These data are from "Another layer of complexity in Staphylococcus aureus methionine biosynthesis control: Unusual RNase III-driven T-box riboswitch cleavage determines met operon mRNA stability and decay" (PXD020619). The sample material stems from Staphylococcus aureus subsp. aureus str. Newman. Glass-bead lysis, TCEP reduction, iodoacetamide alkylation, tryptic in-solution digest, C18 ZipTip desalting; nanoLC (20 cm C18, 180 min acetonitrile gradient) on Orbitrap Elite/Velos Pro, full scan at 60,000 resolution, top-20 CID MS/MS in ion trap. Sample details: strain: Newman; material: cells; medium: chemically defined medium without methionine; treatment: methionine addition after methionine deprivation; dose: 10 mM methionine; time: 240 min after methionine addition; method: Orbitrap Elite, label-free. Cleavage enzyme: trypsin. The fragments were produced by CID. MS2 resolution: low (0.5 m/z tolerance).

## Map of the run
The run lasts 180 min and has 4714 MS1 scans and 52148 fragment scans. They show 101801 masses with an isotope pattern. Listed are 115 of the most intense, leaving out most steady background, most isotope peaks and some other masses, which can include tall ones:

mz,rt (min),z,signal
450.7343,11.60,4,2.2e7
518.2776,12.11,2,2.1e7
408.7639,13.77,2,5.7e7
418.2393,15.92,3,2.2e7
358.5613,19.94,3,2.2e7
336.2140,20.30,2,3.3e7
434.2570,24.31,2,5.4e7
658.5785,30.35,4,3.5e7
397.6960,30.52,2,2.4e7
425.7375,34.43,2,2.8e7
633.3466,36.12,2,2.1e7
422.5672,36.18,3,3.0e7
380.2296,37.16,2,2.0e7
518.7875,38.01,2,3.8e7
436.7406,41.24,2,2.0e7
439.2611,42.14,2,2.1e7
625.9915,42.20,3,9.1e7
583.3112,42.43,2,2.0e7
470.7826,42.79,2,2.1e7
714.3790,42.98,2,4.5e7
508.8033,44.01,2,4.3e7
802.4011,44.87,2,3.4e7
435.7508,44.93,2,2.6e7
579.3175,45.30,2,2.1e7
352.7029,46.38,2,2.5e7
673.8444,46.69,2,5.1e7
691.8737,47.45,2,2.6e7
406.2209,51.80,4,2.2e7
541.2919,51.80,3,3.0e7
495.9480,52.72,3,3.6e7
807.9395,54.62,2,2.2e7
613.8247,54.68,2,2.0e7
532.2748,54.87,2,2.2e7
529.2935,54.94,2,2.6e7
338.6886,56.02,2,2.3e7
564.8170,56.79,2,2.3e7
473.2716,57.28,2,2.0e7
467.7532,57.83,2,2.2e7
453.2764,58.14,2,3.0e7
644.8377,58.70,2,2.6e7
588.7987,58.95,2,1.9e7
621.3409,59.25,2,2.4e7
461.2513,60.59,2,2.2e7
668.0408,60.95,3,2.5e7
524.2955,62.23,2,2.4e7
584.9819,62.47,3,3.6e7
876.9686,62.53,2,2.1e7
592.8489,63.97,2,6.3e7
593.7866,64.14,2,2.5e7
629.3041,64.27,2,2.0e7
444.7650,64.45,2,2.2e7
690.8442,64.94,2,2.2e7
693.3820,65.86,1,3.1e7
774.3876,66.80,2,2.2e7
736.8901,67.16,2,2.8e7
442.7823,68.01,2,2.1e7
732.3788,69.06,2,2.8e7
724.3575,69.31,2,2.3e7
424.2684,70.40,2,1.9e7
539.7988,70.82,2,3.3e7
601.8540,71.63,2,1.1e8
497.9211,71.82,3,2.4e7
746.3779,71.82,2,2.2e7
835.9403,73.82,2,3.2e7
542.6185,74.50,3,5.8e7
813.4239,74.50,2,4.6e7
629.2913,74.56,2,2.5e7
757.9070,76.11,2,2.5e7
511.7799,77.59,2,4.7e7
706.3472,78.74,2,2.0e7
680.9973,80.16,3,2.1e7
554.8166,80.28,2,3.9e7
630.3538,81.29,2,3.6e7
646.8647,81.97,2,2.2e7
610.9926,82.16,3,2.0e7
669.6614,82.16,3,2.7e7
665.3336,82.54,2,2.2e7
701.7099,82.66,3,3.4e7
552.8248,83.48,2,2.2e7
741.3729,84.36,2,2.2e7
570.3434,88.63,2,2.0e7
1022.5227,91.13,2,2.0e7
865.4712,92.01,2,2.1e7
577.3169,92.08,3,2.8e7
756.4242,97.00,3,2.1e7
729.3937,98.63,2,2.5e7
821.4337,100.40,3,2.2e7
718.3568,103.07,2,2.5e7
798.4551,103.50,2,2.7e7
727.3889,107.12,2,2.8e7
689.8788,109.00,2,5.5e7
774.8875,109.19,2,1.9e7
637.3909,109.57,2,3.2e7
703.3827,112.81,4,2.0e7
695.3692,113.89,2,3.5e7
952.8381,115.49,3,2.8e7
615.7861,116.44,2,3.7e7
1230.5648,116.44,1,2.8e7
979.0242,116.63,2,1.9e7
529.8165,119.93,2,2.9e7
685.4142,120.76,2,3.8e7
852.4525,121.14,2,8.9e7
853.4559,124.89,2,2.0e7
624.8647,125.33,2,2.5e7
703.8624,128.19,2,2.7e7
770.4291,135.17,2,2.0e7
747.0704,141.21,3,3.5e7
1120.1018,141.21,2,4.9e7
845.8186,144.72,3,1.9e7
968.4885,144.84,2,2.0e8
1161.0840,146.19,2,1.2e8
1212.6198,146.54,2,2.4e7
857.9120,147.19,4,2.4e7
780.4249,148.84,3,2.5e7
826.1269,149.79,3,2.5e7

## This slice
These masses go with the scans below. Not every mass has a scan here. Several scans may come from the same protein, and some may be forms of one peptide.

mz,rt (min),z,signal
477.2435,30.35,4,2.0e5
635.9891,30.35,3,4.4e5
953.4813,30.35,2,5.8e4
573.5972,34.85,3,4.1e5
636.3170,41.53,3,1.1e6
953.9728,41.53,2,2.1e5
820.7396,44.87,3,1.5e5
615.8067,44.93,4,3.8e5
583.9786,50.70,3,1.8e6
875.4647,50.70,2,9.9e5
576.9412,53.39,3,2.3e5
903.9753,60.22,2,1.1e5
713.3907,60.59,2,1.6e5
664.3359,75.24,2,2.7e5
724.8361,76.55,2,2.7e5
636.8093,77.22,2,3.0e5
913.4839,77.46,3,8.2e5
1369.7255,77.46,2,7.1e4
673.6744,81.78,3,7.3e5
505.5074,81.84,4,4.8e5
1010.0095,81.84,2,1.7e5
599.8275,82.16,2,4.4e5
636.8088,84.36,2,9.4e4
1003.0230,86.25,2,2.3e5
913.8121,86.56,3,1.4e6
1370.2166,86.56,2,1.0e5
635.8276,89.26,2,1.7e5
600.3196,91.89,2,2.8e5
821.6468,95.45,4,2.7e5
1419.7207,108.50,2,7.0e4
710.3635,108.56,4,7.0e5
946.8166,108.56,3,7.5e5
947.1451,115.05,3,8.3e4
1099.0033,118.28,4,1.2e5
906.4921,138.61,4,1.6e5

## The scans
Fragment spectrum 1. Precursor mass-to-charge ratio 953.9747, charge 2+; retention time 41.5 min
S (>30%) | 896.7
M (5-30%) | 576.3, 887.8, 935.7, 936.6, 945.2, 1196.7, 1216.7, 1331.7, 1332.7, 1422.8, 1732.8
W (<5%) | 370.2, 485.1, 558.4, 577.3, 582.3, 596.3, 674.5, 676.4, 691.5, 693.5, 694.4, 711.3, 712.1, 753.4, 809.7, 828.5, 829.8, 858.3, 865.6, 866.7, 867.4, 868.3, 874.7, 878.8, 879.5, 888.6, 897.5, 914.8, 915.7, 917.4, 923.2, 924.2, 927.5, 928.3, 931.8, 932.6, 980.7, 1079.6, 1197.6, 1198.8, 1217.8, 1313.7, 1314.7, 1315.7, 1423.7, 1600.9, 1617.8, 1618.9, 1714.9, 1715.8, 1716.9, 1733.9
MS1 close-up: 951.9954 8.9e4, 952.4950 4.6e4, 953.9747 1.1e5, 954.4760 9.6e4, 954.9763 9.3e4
Proposed peptide: N[+0.9840]GVGRPEGIVVHDTANDR - 0.98
Fragment ions: 896.7 (y17²⁺) | 576.3 (y5) | 1331.7 (b13) | 945.2 (parent-H2O²⁺) | 887.8 (y17-H2O²⁺) | 1332.7 (b13+i) | 1216.7 (b12) | 1196.7 (y11) | 1732.8 (b17) | 1422.8 (y13) | 1314.7 (b13-NH3) | 1733.9 (b17+i) | 1715.8 (b17-NH3) | 1423.7 (y13+i) | 1197.6 (y11+i) | 1217.8 (b12+i) | 577.3 (y5+i) | 711.3 (b7) | 1079.6 (b11) | 1313.7 (b13-H2O) | 1714.9 (b17-H2O) | 927.5 (y8) | 1315.7 (b13-NH3+i) | 582.3 (b6)

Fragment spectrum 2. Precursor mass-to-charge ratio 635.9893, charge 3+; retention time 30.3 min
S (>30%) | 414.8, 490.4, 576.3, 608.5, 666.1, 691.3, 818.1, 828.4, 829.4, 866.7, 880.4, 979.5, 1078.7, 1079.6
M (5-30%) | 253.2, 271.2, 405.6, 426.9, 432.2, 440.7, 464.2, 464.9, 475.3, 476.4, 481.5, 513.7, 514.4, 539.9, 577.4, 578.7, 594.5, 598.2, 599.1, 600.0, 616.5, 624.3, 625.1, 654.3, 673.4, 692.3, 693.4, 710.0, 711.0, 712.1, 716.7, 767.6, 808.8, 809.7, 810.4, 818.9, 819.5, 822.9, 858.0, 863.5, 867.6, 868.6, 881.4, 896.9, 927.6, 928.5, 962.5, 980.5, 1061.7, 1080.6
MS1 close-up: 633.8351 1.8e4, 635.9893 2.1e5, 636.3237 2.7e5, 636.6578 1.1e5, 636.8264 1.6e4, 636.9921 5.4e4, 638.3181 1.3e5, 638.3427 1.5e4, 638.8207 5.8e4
Relative to scan 1, this peptide measures about 0.99 Da lighter. Recurring here: scan 1's y5, y8 and y17²⁺.
Proposed peptide: NGVGRPEGIVVHDTANDR - 0.99
Fragment ions: 691.3 (y6) | 414.8 (y7²⁺) | 828.4 (y7) | 576.3 (y5) | 866.7 (b17²⁺) | 1078.7 (b11) | 608.5 (b12²⁺) | 979.5 (b10) | 880.4 (b9) | 666.1 (b13²⁺) | 1079.6 (b11+i) | 490.4 (b10²⁺) | 829.4 (y7+i) | 692.3 (y6+i) | 927.6 (y8) | 980.5 (b10+i) | 599.1 (y11²⁺) | 712.1 (y13²⁺) | 539.9 (b11²⁺ or b16³⁺) | 577.4 (y5+i) | 881.4 (b9+i) | 481.5 (b10-H2O²⁺) | 716.7 (b14²⁺) | 810.4 (y7-H2O) | 475.3 (y4) | 808.8 (b16²⁺) | 253.2 (b3-H2O) | 513.7 (y9²⁺) | 896.9 (y17²⁺) | 440.7 (b9²⁺) | 654.3 (y12-H2O²⁺) | 1061.7 (b11-NH3) | 928.5 (y8+i) | 598.2 (y17³⁺) | 271.2 (b3) | 962.5 (b10-NH3) | 863.5 (b9-NH3)

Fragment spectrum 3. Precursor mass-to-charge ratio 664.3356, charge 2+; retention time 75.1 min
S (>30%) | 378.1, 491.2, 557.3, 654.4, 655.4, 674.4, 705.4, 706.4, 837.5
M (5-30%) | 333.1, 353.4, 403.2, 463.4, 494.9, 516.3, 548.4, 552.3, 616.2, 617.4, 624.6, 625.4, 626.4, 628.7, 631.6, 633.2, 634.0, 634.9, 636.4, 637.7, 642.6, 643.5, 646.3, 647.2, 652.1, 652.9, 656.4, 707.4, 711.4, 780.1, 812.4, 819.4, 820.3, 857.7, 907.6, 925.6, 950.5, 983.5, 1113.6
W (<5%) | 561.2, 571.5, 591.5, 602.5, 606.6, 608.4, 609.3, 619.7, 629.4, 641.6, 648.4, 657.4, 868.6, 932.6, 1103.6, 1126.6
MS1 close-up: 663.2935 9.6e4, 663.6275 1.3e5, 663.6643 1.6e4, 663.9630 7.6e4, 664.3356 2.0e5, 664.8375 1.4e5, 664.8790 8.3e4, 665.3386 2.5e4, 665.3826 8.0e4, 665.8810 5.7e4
Proposed peptide: DVYLYGTINNR - 0.99
Fragment ions: 674.4 (y6) | 837.5 (y7) | 654.4 (b5) | 491.2 (b4) | 557.3 (y9²⁺) | 378.1 (b3) | 950.5 (y8) | 403.2 (y3) | 617.4 (y5) | 819.4 (y7-H2O) | 516.3 (y4) | 548.4 (y9-H2O²⁺) | 812.4 (b7) | 636.4 (b5-H2O) | 711.4 (b6) | 925.6 (b8) | 820.3 (y7-H2O+i) | 1113.6 (y9) | 932.6 (y8-H2O)

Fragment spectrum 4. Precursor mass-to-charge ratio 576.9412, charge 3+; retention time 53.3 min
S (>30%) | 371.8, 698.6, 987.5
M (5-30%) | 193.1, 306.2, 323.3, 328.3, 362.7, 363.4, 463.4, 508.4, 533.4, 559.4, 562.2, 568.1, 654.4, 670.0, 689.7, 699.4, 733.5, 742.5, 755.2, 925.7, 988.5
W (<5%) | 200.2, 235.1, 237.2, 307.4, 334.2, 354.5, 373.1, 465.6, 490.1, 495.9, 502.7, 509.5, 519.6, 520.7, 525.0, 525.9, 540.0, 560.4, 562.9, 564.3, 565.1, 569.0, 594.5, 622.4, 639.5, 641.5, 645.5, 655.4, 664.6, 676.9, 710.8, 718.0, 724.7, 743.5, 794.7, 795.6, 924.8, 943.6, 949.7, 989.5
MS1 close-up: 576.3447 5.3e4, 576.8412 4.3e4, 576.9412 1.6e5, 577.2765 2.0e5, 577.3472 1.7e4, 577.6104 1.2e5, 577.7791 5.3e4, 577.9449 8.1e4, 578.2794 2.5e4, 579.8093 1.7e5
Proposed peptide: [+57.0215]-YLGGTDHADPHGYLR - 0.85
Fragment ions: 698.6 (y13²⁺) | 371.8 (y6²⁺) | 987.5 (b9) | 306.2 (a2) | 988.5 (b9+i) | 755.2 (y14²⁺) | 363.4 (a3) | 508.4 (y4) | 323.3 (y5²⁺) | 533.4 (y9²⁺) | 670.0 (y12²⁺) | 193.1 (a1) | 742.5 (y6) | 334.2 (b2) | 645.5 (y5) | 641.5 (y11²⁺) | 743.5 (y6+i) | 509.5 (y4+i) | 664.6 (b6)

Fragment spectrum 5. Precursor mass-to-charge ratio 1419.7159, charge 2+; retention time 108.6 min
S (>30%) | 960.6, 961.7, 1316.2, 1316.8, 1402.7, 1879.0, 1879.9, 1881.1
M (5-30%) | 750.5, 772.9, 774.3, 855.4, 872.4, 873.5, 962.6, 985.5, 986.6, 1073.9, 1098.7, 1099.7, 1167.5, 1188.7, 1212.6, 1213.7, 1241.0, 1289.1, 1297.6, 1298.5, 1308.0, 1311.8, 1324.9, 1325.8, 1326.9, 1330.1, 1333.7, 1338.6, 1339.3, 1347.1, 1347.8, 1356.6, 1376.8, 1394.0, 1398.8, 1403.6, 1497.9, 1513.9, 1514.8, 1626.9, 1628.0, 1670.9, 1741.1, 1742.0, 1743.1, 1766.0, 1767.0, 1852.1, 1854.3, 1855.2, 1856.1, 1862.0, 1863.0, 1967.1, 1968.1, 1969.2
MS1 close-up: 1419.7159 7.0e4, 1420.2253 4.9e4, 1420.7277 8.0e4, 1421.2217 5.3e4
Proposed peptide: AHGNETYVLLNNTSHNIPLGWFNVK - 0.99
Fragment ions: 960.6 (y8) | 961.7 (y8+i) | 1879.0 (b17) | 1324.9 (y11) | 1741.1 (y15) | 1098.7 (b10) | 1514.8 (b14) | 872.4 (b8) | 1326.9 (b12) | 1766.0 (b16) | 750.5 (y6) | 1854.3 (y16) | 1967.1 (y17) | 1325.8 (y11+i) | 985.5 (b9) | 1073.9 (y9) | 1862.0 (b17-NH3) | 1626.9 (y14) | 873.5 (b8+i) | 1497.9 (b14-NH3) | 1212.6 (b11) | 855.4 (b8-NH3)

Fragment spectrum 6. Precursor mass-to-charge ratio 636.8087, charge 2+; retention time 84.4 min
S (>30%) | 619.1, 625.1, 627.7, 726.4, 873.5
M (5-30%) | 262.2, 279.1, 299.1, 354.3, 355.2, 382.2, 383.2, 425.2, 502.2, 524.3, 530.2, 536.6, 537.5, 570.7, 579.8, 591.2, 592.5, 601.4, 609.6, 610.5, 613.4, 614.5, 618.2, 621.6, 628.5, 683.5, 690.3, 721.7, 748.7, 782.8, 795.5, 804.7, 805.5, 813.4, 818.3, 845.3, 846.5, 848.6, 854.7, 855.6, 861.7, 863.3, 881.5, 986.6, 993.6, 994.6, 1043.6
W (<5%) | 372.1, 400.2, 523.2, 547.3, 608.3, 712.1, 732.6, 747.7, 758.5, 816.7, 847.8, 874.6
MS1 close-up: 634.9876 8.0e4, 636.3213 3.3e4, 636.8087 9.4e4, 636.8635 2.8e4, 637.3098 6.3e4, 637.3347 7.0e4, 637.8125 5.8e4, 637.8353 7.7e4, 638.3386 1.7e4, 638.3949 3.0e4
Proposed peptide: NN[+0.9840]GLFTTVYDK - 0.98
Fragment ions: 873.5 (y7) | 726.4 (y6) | 627.7 (parent-H2O²⁺) | 425.2 (y3) | 986.6 (y8) | 1043.6 (y9) | 579.8 (y10²⁺) | 383.2 (b4-NH3) | 524.3 (y4) | 530.2 (b5-NH3) | 382.2 (b4-H2O) | 262.2 (y2) | 547.3 (b5) | 372.1 (a4) | 400.2 (b4) | 874.6 (y7+i) | 608.3 (y5-NH3)

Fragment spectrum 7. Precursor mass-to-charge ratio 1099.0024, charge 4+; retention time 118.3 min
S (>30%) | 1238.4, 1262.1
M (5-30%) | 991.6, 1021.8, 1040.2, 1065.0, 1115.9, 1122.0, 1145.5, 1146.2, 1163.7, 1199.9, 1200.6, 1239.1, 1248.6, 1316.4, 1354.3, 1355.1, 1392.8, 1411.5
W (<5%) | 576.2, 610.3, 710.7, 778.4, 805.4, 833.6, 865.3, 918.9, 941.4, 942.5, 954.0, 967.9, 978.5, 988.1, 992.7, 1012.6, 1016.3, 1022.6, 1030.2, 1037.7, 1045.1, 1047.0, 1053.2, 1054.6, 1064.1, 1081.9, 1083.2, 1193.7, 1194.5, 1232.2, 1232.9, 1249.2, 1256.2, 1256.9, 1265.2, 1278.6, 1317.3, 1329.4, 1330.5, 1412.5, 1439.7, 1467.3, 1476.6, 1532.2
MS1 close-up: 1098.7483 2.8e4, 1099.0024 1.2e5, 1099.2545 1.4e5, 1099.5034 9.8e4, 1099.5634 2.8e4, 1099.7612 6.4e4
Proposed peptide: SMNNYADYAATQLQYYGLKPDSAEYDGNGTVWTHYAVSK as its M+1 isotope - 0.50; SMNNYADYAATQLQYYGLKPDSAEYDGN[+0.9840]GTVWTHYAVSK - 0.35
Fragment ions for the leading candidate: 1238.4 (y33³⁺) | 1145.5 (y31³⁺) | 1316.4 (y35³⁺) | 1122.0 (y30³⁺) | 1354.3 (y36³⁺ or b36³⁺) | 991.6 (y8) | 992.7 (y8+i) | 610.3 (b5) | 1030.2 (b9) | 1330.5 (b12) | 805.4 (y7)

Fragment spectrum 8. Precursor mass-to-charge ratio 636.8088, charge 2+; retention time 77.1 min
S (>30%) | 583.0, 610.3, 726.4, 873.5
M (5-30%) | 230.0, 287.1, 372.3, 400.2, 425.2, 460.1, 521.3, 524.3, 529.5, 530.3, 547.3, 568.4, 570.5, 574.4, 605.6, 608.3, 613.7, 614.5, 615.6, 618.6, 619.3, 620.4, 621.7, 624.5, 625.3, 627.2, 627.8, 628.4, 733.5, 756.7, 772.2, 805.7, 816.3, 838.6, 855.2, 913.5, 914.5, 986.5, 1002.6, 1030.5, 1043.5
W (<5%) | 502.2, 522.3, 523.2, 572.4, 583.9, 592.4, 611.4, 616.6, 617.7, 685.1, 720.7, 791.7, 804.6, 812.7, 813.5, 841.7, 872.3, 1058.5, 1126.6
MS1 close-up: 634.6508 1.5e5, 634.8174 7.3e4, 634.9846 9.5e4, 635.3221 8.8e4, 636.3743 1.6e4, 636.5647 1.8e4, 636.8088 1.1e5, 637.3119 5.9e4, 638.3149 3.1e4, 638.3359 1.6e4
Same precursor as scan 6, but 7 min earlier. The peaks in common include scan 6's b4, b5, y3, y4, y6, y7, y8 and y9.
Proposed peptide: NN[+0.9840]GLFTTVYDK - 0.75; N[+0.9840]NGLFTTVYDK - 0.25
Fragment ions for the leading candidate: 873.5 (y7) | 726.4 (y6) | 627.8 (parent-H2O²⁺) | 1043.5 (y9) | 287.1 (b3) | 400.2 (b4) | 625.3 (y5) | 986.5 (y8) | 425.2 (y3) | 230.0 (b2) | 547.3 (b5) | 372.3 (a4) | 524.3 (y4) | 608.3 (y5-NH3) | 1126.6 (b10)

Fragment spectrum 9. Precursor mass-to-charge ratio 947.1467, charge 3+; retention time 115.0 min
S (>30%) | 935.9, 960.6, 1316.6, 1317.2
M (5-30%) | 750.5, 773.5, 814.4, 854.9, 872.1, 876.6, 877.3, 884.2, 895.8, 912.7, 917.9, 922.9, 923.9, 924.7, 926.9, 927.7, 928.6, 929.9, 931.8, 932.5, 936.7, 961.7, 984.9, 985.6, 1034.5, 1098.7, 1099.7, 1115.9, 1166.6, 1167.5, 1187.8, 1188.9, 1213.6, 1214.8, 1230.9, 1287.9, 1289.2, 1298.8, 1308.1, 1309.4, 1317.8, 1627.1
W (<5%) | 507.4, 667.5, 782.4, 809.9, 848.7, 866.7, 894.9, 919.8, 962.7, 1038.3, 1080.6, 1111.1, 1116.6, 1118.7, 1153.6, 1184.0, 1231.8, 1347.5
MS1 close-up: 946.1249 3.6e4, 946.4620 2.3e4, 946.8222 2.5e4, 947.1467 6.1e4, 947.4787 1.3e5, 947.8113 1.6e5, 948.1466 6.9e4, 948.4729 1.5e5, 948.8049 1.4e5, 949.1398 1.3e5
Relative to scan 5, this peptide measures about 1.00 Da heavier. The peaks in common include scan 5's b10, y6, y8 and y14.
Proposed peptide: AHGNETYVLLN[+0.9840]NTSHNIPLGWFNVK - 0.65; AHGNETYVLLNNTSHN[+0.9840]IPLGWFNVK - 0.20; AHGNETYVLLNN[+0.9840]TSHNIPLGWFNVK - 0.10
Fragment ions for the leading candidate: 1316.6 (y23²⁺) | 960.6 (y8) | 814.4 (y14²⁺) | 923.9 (y24³⁺) | 1098.7 (b10) | 884.2 (b16²⁺) | 1167.5 (b21²⁺) | 961.7 (y8+i) | 1166.6 (y20²⁺) | 1230.9 (y21²⁺) | 984.9 (y17²⁺) | 1034.5 (y18²⁺) | 1213.6 (b11) | 1115.9 (y19²⁺) | 1187.8 (y10) | 1287.9 (y22²⁺) | 773.5 (b7) | 1214.8 (b11+i) | 750.5 (y6) | 1099.7 (b10+i) | 1627.1 (y14) | 1188.9 (y10+i) | 507.4 (y4) | 1080.6 (b10-H2O)

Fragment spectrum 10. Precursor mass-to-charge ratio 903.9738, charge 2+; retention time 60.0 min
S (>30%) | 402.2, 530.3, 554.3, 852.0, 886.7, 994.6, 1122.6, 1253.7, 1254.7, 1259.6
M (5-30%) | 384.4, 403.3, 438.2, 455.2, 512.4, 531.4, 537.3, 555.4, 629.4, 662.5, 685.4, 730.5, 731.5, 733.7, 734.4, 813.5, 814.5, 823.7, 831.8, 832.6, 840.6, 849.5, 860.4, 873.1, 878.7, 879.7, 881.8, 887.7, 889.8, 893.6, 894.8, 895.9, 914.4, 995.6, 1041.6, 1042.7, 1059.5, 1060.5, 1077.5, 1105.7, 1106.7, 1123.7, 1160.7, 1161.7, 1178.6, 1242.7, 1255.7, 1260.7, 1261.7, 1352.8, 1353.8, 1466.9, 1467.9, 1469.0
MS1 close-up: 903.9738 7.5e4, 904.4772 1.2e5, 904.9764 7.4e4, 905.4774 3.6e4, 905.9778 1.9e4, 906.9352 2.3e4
Proposed peptide: [+57.0215]-SPVNVMQTYTVKPGTK - 0.70
Fragment ions: 1253.7 (y11) | 554.3 (b5) | 402.2 (y4) | 1254.7 (y11+i) | 1259.6 (b11-H2O) | 994.6 (y9) | 530.3 (y5) | 1122.6 (y10) | 1059.5 (b9-H2O) | 893.6 (y8) | 455.2 (b4) | 1466.9 (y13) | 730.5 (y7) | 813.5 (b7) | 995.6 (y9+i) | 685.4 (b6) | 555.4 (b5+i) | 1123.7 (y10+i) | 1077.5 (b9) | 1467.9 (y13+i) | 537.3 (b5-NH3) | 1352.8 (y12) | 403.3 (y4+i) | 914.4 (b8) | 1178.6 (b10) | 531.4 (y5+i) | 731.5 (y7+i) | 629.4 (y6) | 438.2 (b4-NH3) | 814.5 (b7+i) | 512.4 (y5-H2O) | 384.4 (y4-H2O)

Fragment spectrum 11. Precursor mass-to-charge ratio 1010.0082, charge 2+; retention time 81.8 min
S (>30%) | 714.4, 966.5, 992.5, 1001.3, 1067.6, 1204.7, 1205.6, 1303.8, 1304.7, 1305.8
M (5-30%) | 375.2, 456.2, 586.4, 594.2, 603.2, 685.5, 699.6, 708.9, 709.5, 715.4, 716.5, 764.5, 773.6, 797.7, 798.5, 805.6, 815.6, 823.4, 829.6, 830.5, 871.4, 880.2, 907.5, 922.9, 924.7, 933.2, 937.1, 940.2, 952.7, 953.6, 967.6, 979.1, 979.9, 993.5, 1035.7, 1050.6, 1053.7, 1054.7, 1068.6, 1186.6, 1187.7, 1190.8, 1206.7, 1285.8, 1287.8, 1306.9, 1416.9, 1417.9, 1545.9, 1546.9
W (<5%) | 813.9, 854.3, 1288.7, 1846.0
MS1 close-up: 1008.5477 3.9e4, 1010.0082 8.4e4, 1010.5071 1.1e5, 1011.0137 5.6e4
Proposed peptide: FINVEIVHTHDYASFAR - 0.99
Fragment ions: 1204.7 (y10) | 714.4 (y6) | 1303.8 (y11) | 1205.6 (y10+i) | 1067.6 (y9) | 1001.3 (parent-H2O²⁺) | 966.5 (y8) | 1305.8 (b11) | 1304.7 (y11+i) | 1068.6 (y9+i) | 952.7 (b8) | 1416.9 (y12) | 829.6 (y7) | 1306.9 (b11+i) | 603.2 (y10²⁺ or b5) | 880.2 (y15²⁺) | 1545.9 (y13) | 1417.9 (y12+i) | 967.6 (y8+i) | 1053.7 (b9) | 716.5 (b6) | 1186.6 (y10-H2O) | 815.6 (b7) | 1546.9 (y13+i) | 715.4 (y6+i) | 823.4 (y14²⁺) | 830.5 (y7+i) | 773.6 (y13²⁺) | 699.6 (b6-NH3) | 953.6 (b8+i) | 1285.8 (y11-H2O) | 456.2 (b4-H2O) | 708.9 (y12²⁺) | 375.2 (b3) | 1287.8 (b11-H2O) | 797.7 (b7-H2O) | 1190.8 (b10) | 1035.7 (b9-H2O) | 764.5 (y13-H2O²⁺) | 1050.6 (y9-NH3) | 586.4 (b5-NH3) | 1054.7 (b9+i)

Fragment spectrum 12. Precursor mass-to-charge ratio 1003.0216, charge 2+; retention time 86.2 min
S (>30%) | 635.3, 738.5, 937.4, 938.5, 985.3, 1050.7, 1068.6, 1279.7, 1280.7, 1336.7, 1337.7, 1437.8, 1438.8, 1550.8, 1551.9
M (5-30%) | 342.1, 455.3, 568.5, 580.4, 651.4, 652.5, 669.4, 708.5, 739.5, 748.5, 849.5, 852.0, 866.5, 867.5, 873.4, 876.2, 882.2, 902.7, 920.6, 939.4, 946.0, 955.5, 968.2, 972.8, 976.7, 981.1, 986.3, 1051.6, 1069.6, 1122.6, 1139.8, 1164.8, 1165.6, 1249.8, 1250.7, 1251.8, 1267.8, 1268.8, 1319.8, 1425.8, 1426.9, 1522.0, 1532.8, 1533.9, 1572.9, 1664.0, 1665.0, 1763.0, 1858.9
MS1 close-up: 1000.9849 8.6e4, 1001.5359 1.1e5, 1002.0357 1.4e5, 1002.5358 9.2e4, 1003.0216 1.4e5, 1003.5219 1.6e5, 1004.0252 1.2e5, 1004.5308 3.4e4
Proposed peptide: NQVILTGN[+0.9840]NIAQGTFNATK - 0.65; NQVILTGNN[+0.9840]IAQGTFNATK - 0.35
Fragment ions for the leading candidate: 1336.7 (y13) | 937.4 (y9) | 1437.8 (y14) | 1337.7 (y13+i) | 1550.8 (y15) | 1279.7 (y12) | 1551.9 (y15+i) | 1438.8 (y14+i) | 1280.7 (y12+i) | 938.5 (y9+i) | 1068.6 (b10) | 738.5 (y7) | 1050.7 (y10) | 1164.8 (y11) | 1665.0 (y16+i) | 866.5 (y8) | 1664.0 (y16) | 1267.8 (b12) | 882.2 (y17²⁺) | 669.4 (b6) | 342.1 (b3) | 568.5 (b5) | 580.4 (y5) | 1069.6 (b10+i) | 849.5 (y8-NH3) | 1139.8 (b11) | 867.5 (y8+i) | 1533.9 (y15-NH3) | 1268.8 (b12+i) | 955.5 (b9) | 946.0 (y18²⁺) | 651.4 (b6-H2O) | 708.5 (b7-H2O) | 1249.8 (b12-H2O) | 1425.8 (b14) | 1426.9 (b14+i) | 455.3 (b4) | 1122.6 (b11-NH3) | 1572.9 (b15) | 1319.8 (y13-NH3) | 1532.8 (y15-H2O) | 1165.6 (y11+i) | 1763.0 (y17) | 1858.9 (b18) | 920.6 (y9-NH3)

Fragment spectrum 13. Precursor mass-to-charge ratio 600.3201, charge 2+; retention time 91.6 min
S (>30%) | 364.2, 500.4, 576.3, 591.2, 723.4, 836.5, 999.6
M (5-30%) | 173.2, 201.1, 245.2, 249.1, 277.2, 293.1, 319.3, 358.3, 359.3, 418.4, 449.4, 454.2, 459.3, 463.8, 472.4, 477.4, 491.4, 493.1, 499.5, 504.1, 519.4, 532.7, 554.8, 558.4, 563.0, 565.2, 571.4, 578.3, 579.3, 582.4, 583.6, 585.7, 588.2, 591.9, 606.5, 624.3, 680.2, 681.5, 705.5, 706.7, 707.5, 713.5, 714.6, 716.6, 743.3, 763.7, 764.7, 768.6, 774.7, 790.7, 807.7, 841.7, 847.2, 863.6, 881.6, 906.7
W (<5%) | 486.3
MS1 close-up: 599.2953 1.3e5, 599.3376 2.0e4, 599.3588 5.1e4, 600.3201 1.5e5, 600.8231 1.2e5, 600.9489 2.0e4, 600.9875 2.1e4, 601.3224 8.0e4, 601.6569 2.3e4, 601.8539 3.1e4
Proposed peptide: SIYLFGTVN[+0.9840]GK - 0.95
Fragment ions: 999.6 (y9) | 723.4 (y7) | 576.3 (y6) | 591.2 (parent-H2O²⁺) | 500.4 (y9²⁺) | 836.5 (y8) | 364.2 (b3) | 477.4 (b4) | 624.3 (b5) | 319.3 (y3) | 459.3 (b4-H2O) | 606.5 (b5-H2O) | 681.5 (b6) | 519.4 (y5) | 863.6 (b8-H2O) | 201.1 (b2) | 449.4 (a4) | 558.4 (y6-H2O) | 705.5 (y7-H2O) | 881.6 (b8) | 418.4 (y4) | 173.2 (a2)

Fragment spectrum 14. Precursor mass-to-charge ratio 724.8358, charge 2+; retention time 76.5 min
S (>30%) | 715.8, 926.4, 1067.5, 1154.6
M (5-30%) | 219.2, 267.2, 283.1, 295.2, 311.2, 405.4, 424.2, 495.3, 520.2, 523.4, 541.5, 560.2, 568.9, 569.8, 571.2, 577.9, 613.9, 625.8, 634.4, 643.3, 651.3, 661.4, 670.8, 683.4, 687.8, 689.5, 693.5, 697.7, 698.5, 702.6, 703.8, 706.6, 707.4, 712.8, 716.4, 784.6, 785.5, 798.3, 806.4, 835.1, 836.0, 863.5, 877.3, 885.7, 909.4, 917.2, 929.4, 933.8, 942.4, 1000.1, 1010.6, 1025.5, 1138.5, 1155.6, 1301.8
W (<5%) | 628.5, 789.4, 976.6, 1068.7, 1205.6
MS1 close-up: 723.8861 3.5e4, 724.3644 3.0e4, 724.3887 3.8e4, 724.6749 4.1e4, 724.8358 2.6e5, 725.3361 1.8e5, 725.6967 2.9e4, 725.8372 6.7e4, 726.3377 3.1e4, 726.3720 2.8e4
Proposed peptide: FYLVQDYN[+0.9840]SGNK - 0.80; FYLVQDYNSGN[+0.9840]K - 0.15
Fragment ions for the leading candidate: 926.4 (y8) | 715.8 (parent-H2O²⁺) | 1025.5 (y9) | 1138.5 (y10) | 424.2 (b3) | 683.4 (y6) | 798.3 (y7) | 520.2 (y5) | 929.4 (b7) | 311.2 (b2) | 909.4 (y8-NH3) | 283.1 (a2) | 523.4 (b4) | 651.3 (b5) | 405.4 (y4) | 495.3 (a4) | 634.4 (b5-NH3)

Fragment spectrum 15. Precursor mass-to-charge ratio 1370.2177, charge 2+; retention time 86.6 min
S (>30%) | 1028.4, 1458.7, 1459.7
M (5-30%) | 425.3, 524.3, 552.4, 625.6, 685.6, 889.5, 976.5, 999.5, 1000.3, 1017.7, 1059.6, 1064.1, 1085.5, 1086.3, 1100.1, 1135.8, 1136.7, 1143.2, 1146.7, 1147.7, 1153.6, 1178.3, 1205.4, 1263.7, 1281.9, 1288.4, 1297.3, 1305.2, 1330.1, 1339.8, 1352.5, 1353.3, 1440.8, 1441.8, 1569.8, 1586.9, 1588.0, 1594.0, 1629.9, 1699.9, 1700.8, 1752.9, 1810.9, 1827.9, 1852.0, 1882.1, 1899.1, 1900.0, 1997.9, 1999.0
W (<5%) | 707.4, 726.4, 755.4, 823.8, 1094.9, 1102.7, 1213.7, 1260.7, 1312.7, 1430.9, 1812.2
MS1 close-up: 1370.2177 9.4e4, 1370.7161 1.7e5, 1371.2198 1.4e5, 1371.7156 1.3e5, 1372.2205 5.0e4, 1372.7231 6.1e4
Proposed peptide: LTVAANN[+0.9840]GVAQIKPTNSGLYTTVYDK - 0.95
Fragment ions: 1028.4 (y19²⁺) | 1458.7 (y13) | 1459.7 (y13+i) | 1586.9 (y14) | 1085.5 (y20²⁺) | 1588.0 (y14+i) | 1699.9 (y15) | 1899.1 (y17) | 1594.0 (b16) | 1059.6 (y9) | 1178.3 (y22²⁺) | 1900.0 (y17+i) | 425.3 (y3) | 1281.9 (b13) | 685.6 (b7) | 1827.9 (y16) | 1146.7 (y10) | 1569.8 (y14-NH3) | 889.5 (y7) | 1136.7 (b12-NH3) | 1135.8 (b12-H2O) | 1147.7 (y10+i) | 1700.8 (y15+i) | 1153.6 (b12) | 1882.1 (y17-NH3) | 1297.3 (b25²⁺) | 524.3 (y4) | 1441.8 (y13-NH3) | 1440.8 (y13-H2O) | 552.4 (b6-H2O) | 1260.7 (y11) | 1213.7 (y23²⁺) | 726.4 (y6)

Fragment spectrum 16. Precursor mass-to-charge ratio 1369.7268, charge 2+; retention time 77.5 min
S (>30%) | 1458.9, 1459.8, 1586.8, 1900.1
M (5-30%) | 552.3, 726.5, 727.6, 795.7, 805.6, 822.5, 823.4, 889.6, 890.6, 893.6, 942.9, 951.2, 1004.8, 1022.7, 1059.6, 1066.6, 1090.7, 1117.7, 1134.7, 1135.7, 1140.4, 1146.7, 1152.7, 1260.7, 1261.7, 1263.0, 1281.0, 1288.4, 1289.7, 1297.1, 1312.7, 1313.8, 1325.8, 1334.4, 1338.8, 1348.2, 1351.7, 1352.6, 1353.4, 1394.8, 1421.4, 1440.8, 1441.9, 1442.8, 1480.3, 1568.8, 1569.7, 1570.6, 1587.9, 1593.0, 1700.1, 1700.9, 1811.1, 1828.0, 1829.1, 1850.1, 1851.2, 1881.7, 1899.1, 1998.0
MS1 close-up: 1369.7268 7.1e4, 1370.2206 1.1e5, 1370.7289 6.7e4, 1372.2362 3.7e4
Relative to scan 15, this peptide measures about 0.98 Da lighter. Recurring here: that scan's y9, y10, y11, y13, y14, y15, y16 and y17.
Proposed peptide: LTVAANNGVAQIKPTNSGLYTTVYDK - 0.99
Fragment ions: 1458.9 (y13) | 1586.8 (y14) | 1459.8 (y13+i) | 1900.1 (y17+i) | 1587.9 (y14+i) | 1899.1 (y17) | 889.6 (y7) | 1811.1 (y16-NH3) | 1700.1 (y15) | 726.5 (y6) | 822.5 (b9-H2O) | 1146.7 (y10) | 1260.7 (y11) | 1440.8 (y13-H2O) | 1022.7 (b11-NH3) | 1441.9 (y13-H2O+i) | 1135.7 (b12-NH3) | 1829.1 (y16+i) | 1700.9 (y15+i) | 1828.0 (y16) | 1593.0 (b16) | 1261.7 (y11+i) | 893.6 (b10-H2O) | 1152.7 (b12) | 1059.6 (y9) | 727.6 (y6+i) | 1850.1 (b19) | 552.3 (b6-H2O) | 1568.8 (y14-H2O) | 1134.7 (b12-H2O) | 890.6 (y7+i) | 1281.0 (b13)

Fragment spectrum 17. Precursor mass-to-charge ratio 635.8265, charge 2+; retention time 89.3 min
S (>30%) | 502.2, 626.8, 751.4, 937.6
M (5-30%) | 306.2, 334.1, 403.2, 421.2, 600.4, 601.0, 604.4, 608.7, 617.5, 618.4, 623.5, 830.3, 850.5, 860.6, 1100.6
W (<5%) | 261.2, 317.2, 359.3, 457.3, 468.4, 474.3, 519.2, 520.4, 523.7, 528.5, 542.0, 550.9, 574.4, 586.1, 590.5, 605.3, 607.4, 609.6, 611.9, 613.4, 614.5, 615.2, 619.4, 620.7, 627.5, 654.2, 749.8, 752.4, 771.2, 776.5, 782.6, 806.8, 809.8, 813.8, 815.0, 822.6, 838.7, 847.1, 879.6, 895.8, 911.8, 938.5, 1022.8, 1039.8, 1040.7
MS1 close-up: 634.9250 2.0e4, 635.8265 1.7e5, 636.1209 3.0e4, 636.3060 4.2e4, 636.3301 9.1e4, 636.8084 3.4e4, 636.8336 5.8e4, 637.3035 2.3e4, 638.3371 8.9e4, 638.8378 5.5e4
Proposed peptide: [+57.0215]-LYSVPWGTYK - 0.85
Fragment ions: 937.6 (y8) | 751.4 (y6) | 626.8 (parent-H2O²⁺) | 502.2 (b4-H2O) | 306.2 (a2) | 850.5 (y7) | 403.2 (b3-H2O) | 334.1 (b2) | 617.5 (b5) | 1100.6 (y9) | 421.2 (b3) | 860.6 (b7) | 520.4 (b4) | 752.4 (y6+i) | 938.5 (y8+i) | 468.4 (y4)

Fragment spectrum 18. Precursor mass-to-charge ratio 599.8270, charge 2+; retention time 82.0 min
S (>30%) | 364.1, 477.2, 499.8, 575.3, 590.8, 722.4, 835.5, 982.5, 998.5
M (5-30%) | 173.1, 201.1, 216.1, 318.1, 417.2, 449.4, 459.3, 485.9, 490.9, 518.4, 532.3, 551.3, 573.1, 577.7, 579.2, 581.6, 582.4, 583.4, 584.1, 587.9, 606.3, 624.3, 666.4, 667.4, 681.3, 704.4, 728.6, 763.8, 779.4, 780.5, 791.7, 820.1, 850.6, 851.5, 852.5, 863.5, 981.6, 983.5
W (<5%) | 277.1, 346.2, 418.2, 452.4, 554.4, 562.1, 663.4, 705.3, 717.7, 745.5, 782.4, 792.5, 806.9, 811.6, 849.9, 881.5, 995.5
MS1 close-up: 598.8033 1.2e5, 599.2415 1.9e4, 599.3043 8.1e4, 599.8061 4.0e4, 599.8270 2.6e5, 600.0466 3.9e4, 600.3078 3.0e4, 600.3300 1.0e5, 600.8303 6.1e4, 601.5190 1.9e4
Against scan 13, the neutral mass is about 0.99 Da lighter. Shared peaks include that scan's b2, b3, b4, b5, b6 and b8.
Proposed peptide: SIYLFGTVNGK - 0.99
Fragment ions: 722.4 (y7) | 575.3 (y6) | 998.5 (y9) | 590.8 (parent-H2O²⁺) | 499.8 (y9²⁺) | 835.5 (y8) | 364.1 (b3) | 477.2 (b4) | 606.3 (b5-H2O) | 459.3 (b4-H2O) | 624.3 (b5) | 518.4 (y5) | 981.6 (y9-NH3) | 490.9 (y9-H2O²⁺) | 417.2 (y4) | 201.1 (b2) | 704.4 (y7-H2O) | 681.3 (b6) | 173.1 (a2) | 318.1 (y3) | 863.5 (b8-H2O) | 881.5 (b8) | 995.5 (b9) | 782.4 (b7) | 663.4 (b6-H2O) | 346.2 (b3-H2O)

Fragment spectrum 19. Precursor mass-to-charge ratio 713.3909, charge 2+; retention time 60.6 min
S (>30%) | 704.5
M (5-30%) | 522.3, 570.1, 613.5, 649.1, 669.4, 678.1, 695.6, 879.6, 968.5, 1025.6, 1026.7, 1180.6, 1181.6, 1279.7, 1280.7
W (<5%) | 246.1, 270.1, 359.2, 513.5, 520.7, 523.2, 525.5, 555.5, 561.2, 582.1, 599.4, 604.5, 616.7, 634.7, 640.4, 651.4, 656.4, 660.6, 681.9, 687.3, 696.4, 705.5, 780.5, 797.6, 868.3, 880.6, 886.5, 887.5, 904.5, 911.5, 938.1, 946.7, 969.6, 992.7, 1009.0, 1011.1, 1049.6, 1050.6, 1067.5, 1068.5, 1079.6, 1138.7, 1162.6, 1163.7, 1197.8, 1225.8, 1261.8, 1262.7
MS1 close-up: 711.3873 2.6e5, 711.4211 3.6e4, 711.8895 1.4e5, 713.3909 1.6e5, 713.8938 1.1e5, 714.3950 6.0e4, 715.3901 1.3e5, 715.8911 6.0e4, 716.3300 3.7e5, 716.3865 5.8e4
Proposed peptide: EASLGGNKFYLVK - 0.99
Fragment ions: 704.5 (parent-H2O²⁺) | 613.5 (y11²⁺) | 1025.6 (y9) | 649.1 (y12²⁺) | 1180.6 (b11) | 1026.7 (y9+i) | 968.5 (y8) | 1181.6 (b11+i) | 522.3 (y4) | 669.4 (y5) | 780.5 (y6-NH3) | 1067.5 (b10) | 359.2 (y3) | 246.1 (y2) | 270.1 (b3-H2O) | 911.5 (y7) | 1068.5 (b10+i) | 797.6 (y6) | 904.5 (b9) | 1138.7 (y10) | 1049.6 (b10-H2O) | 969.6 (y8+i) | 651.4 (y5-H2O) | 523.2 (y4+i) | 1225.8 (y11) | 1162.6 (b11-H2O)

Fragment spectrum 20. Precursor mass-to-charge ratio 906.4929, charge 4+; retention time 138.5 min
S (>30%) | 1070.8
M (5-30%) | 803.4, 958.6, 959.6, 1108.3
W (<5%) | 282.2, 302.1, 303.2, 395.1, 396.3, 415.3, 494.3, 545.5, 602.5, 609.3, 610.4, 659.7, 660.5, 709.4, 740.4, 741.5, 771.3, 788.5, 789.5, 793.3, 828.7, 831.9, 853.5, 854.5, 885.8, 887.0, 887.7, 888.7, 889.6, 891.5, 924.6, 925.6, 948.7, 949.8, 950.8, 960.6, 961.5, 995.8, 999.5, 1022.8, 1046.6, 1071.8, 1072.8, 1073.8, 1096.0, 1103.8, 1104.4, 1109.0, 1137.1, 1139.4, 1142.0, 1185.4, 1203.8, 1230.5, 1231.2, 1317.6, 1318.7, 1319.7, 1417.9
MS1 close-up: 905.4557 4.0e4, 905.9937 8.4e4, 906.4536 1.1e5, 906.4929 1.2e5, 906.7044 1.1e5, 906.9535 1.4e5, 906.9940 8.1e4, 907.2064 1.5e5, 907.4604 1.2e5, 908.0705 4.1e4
Proposed peptide: not identified

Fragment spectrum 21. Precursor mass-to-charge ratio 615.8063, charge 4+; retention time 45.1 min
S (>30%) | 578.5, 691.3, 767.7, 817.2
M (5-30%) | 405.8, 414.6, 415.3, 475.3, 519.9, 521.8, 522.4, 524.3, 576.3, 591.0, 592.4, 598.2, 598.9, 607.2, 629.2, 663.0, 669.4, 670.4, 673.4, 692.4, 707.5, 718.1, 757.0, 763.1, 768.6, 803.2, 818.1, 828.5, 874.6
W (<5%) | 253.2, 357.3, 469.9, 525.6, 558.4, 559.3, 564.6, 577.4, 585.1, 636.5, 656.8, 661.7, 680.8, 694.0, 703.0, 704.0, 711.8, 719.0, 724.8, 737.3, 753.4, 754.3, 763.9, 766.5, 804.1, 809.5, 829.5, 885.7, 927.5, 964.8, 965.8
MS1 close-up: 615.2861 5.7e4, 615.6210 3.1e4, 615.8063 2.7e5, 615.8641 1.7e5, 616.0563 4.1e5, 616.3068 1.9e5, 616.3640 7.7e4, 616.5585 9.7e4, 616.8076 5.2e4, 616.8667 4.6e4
Compared with scan 2, this peptide measures about 554.25 Da heavier. Shared peaks include that scan's y4, y5, y6, y7, y8, y11²⁺ and y17³⁺. Shifted by that mass, divided by the ion's charge: that scan's b9²⁺ to 718.1 (b13²⁺ here), b10²⁺ to 767.7 (b14²⁺ here), b12²⁺ to 885.7 (b16²⁺ here).
Proposed peptide: YAYRN[+0.9840]GVGRPEGIVVHDTANDR - 0.90
Fragment ions: 817.2 (b15²⁺) | 767.7 (b14²⁺) | 691.3 (y6) | 763.1 (b21³⁺) | 669.4 (b5) | 576.3 (y5) | 598.2 (y17³⁺) | 718.1 (b13²⁺) | 629.2 (b17³⁺) | 591.0 (b16³⁺) | 692.4 (y6+i) | 519.9 (b9²⁺) | 828.5 (y7) | 670.4 (b5+i) | 598.9 (y11²⁺) | 475.3 (y4) | 577.4 (y5+i) | 927.5 (y8) | 885.7 (b16²⁺) | 829.5 (y7+i)

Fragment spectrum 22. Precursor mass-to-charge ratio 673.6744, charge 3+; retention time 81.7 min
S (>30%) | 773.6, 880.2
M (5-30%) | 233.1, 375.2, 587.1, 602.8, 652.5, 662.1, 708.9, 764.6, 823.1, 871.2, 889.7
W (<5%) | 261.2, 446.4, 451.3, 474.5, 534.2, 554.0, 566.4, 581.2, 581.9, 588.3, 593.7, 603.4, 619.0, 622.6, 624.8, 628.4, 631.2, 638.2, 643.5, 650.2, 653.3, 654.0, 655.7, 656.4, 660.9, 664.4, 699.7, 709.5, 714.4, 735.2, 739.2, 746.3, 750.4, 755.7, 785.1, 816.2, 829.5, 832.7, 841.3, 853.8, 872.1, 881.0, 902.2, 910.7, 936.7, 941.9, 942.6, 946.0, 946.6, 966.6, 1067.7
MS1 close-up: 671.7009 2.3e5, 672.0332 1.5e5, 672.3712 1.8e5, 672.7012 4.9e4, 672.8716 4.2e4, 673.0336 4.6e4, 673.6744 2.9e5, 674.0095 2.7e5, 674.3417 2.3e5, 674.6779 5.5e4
The same neutral mass as scan 11, in a different charge state and at about the same time. Recurring here: scan 11's y6, y7, y12²⁺, y13²⁺, y14²⁺ and y15²⁺.
Proposed peptide: FINVEIVHTHDYASFAR - 0.99
Fragment ions: 880.2 (y15²⁺) | 773.6 (y13²⁺) | 823.1 (y14²⁺) | 871.2 (y15-H2O²⁺) | 587.1 (b10-H2O²⁺ or y15³⁺) | 764.6 (y13-H2O²⁺) | 652.5 (y11²⁺) | 708.9 (y12²⁺) | 233.1 (a2) | 602.8 (y10²⁺) | 936.7 (y16²⁺) | 261.2 (b2) | 714.4 (y6) | 829.5 (y7) | 603.4 (b5)

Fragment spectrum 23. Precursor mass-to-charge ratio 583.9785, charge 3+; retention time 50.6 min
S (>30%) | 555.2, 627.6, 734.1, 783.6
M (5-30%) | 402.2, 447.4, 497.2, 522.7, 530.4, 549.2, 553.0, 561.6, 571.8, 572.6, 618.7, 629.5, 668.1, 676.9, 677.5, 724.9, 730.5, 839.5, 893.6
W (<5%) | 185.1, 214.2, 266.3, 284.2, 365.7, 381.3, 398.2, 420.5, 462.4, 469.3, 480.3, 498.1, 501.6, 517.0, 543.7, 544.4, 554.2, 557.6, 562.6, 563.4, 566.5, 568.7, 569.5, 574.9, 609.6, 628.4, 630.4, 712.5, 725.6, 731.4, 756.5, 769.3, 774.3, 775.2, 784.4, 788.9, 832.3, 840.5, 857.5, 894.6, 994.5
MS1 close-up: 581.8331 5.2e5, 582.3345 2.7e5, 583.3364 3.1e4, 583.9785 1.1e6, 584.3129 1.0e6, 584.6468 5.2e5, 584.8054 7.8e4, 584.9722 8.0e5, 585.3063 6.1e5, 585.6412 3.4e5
Proposed peptide: SPVNVMQTYTVKPGTK - 0.99
Fragment ions: 734.1 (y13²⁺) | 783.6 (y14²⁺) | 627.6 (y11²⁺) | 555.2 (y15³⁺) | 730.5 (y7) | 676.9 (y12²⁺) | 561.6 (b10²⁺) | 553.0 (y10-H2O²⁺ or b10-NH3²⁺) | 724.9 (y13-H2O²⁺) | 522.7 (y14³⁺) | 402.2 (y4) | 530.4 (y5) | 447.4 (y8²⁺) | 629.5 (y6) | 893.6 (y8) | 284.2 (b3) | 731.4 (y7+i) | 994.5 (y9) | 398.2 (b4) | 480.3 (b5-NH3) | 857.5 (b8) | 894.6 (y8+i) | 756.5 (b7) | 185.1 (b2) | 630.4 (y6+i)

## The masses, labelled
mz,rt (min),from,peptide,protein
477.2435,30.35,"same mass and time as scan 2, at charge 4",NGVGRPEGIVVHDTANDR,atl
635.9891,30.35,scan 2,NGVGRPEGIVVHDTANDR,atl
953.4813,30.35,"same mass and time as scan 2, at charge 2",NGVGRPEGIVVHDTANDR,atl
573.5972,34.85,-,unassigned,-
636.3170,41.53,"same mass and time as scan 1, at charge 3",N[+0.9840]GVGRPEGIVVHDTANDR,atl
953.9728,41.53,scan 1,N[+0.9840]GVGRPEGIVVHDTANDR,atl
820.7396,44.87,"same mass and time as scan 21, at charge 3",YAYRN[+0.9840]GVGRPEGIVVHDTANDR,atl
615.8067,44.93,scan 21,YAYRN[+0.9840]GVGRPEGIVVHDTANDR,atl
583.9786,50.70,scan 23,SPVNVMQTYTVKPGTK,atl
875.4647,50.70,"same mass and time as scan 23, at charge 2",SPVNVMQTYTVKPGTK,atl
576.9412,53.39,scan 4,[+57.0215]-YLGGTDHADPHGYLR,atl
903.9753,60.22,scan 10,[+57.0215]-SPVNVMQTYTVKPGTK (uncertain),"atl, if the peptide is right"
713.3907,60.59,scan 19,EASLGGNKFYLVK,atl
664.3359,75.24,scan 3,DVYLYGTINNR,atl
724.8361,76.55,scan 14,FYLVQDYN[+0.9840]SGNK (site uncertain),atl
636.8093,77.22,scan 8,NN[+0.9840]GLFTTVYDK (site uncertain),atl
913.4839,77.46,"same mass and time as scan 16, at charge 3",LTVAANNGVAQIKPTNSGLYTTVYDK,atl
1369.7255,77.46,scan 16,LTVAANNGVAQIKPTNSGLYTTVYDK,atl
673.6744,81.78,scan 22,FINVEIVHTHDYASFAR,atl
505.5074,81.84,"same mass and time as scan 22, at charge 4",FINVEIVHTHDYASFAR,atl
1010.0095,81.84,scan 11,FINVEIVHTHDYASFAR,atl
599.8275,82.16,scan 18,SIYLFGTVNGK,atl
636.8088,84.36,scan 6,NN[+0.9840]GLFTTVYDK,atl
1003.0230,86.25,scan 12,NQVILTGN[+0.9840]NIAQGTFNATK (site uncertain),atl
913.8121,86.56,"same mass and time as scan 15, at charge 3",LTVAANN[+0.9840]GVAQIKPTNSGLYTTVYDK,atl
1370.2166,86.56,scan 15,LTVAANN[+0.9840]GVAQIKPTNSGLYTTVYDK,atl
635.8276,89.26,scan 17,[+57.0215]-LYSVPWGTYK,atl
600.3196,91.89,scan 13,SIYLFGTVN[+0.9840]GK,atl
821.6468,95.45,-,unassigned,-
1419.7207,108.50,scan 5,AHGNETYVLLNNTSHNIPLGWFNVK,atl
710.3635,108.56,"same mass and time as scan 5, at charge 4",AHGNETYVLLNNTSHNIPLGWFNVK,atl
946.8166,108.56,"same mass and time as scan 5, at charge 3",AHGNETYVLLNNTSHNIPLGWFNVK,atl
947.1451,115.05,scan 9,AHGNETYVLLN[+0.9840]NTSHNIPLGWFNVK (site uncertain),atl
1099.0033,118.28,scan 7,SMNNYADYAATQLQYYGLKPDSAEYDGNGTVWTHYAVSK as its M+1 isotope (modification uncertain),atl
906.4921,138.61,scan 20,unassigned,-

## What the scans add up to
- Scans 1, 2, 3, 4, 5, 6, 7, 8, 9, 11, 12, 13, 14, 15, 16, 17, 18, 19, 21, 22 and 23: 15 peptides of Bifunctional autolysin (atl, P0C5Z8). These scans cover residues 249-270, 319-389, 441-466, 491-502, 625-635, 652-664, 687-712, 737-747, 827-851, 886-904 and 911-921 of its 1255 residues. Scan 10 may belong here too.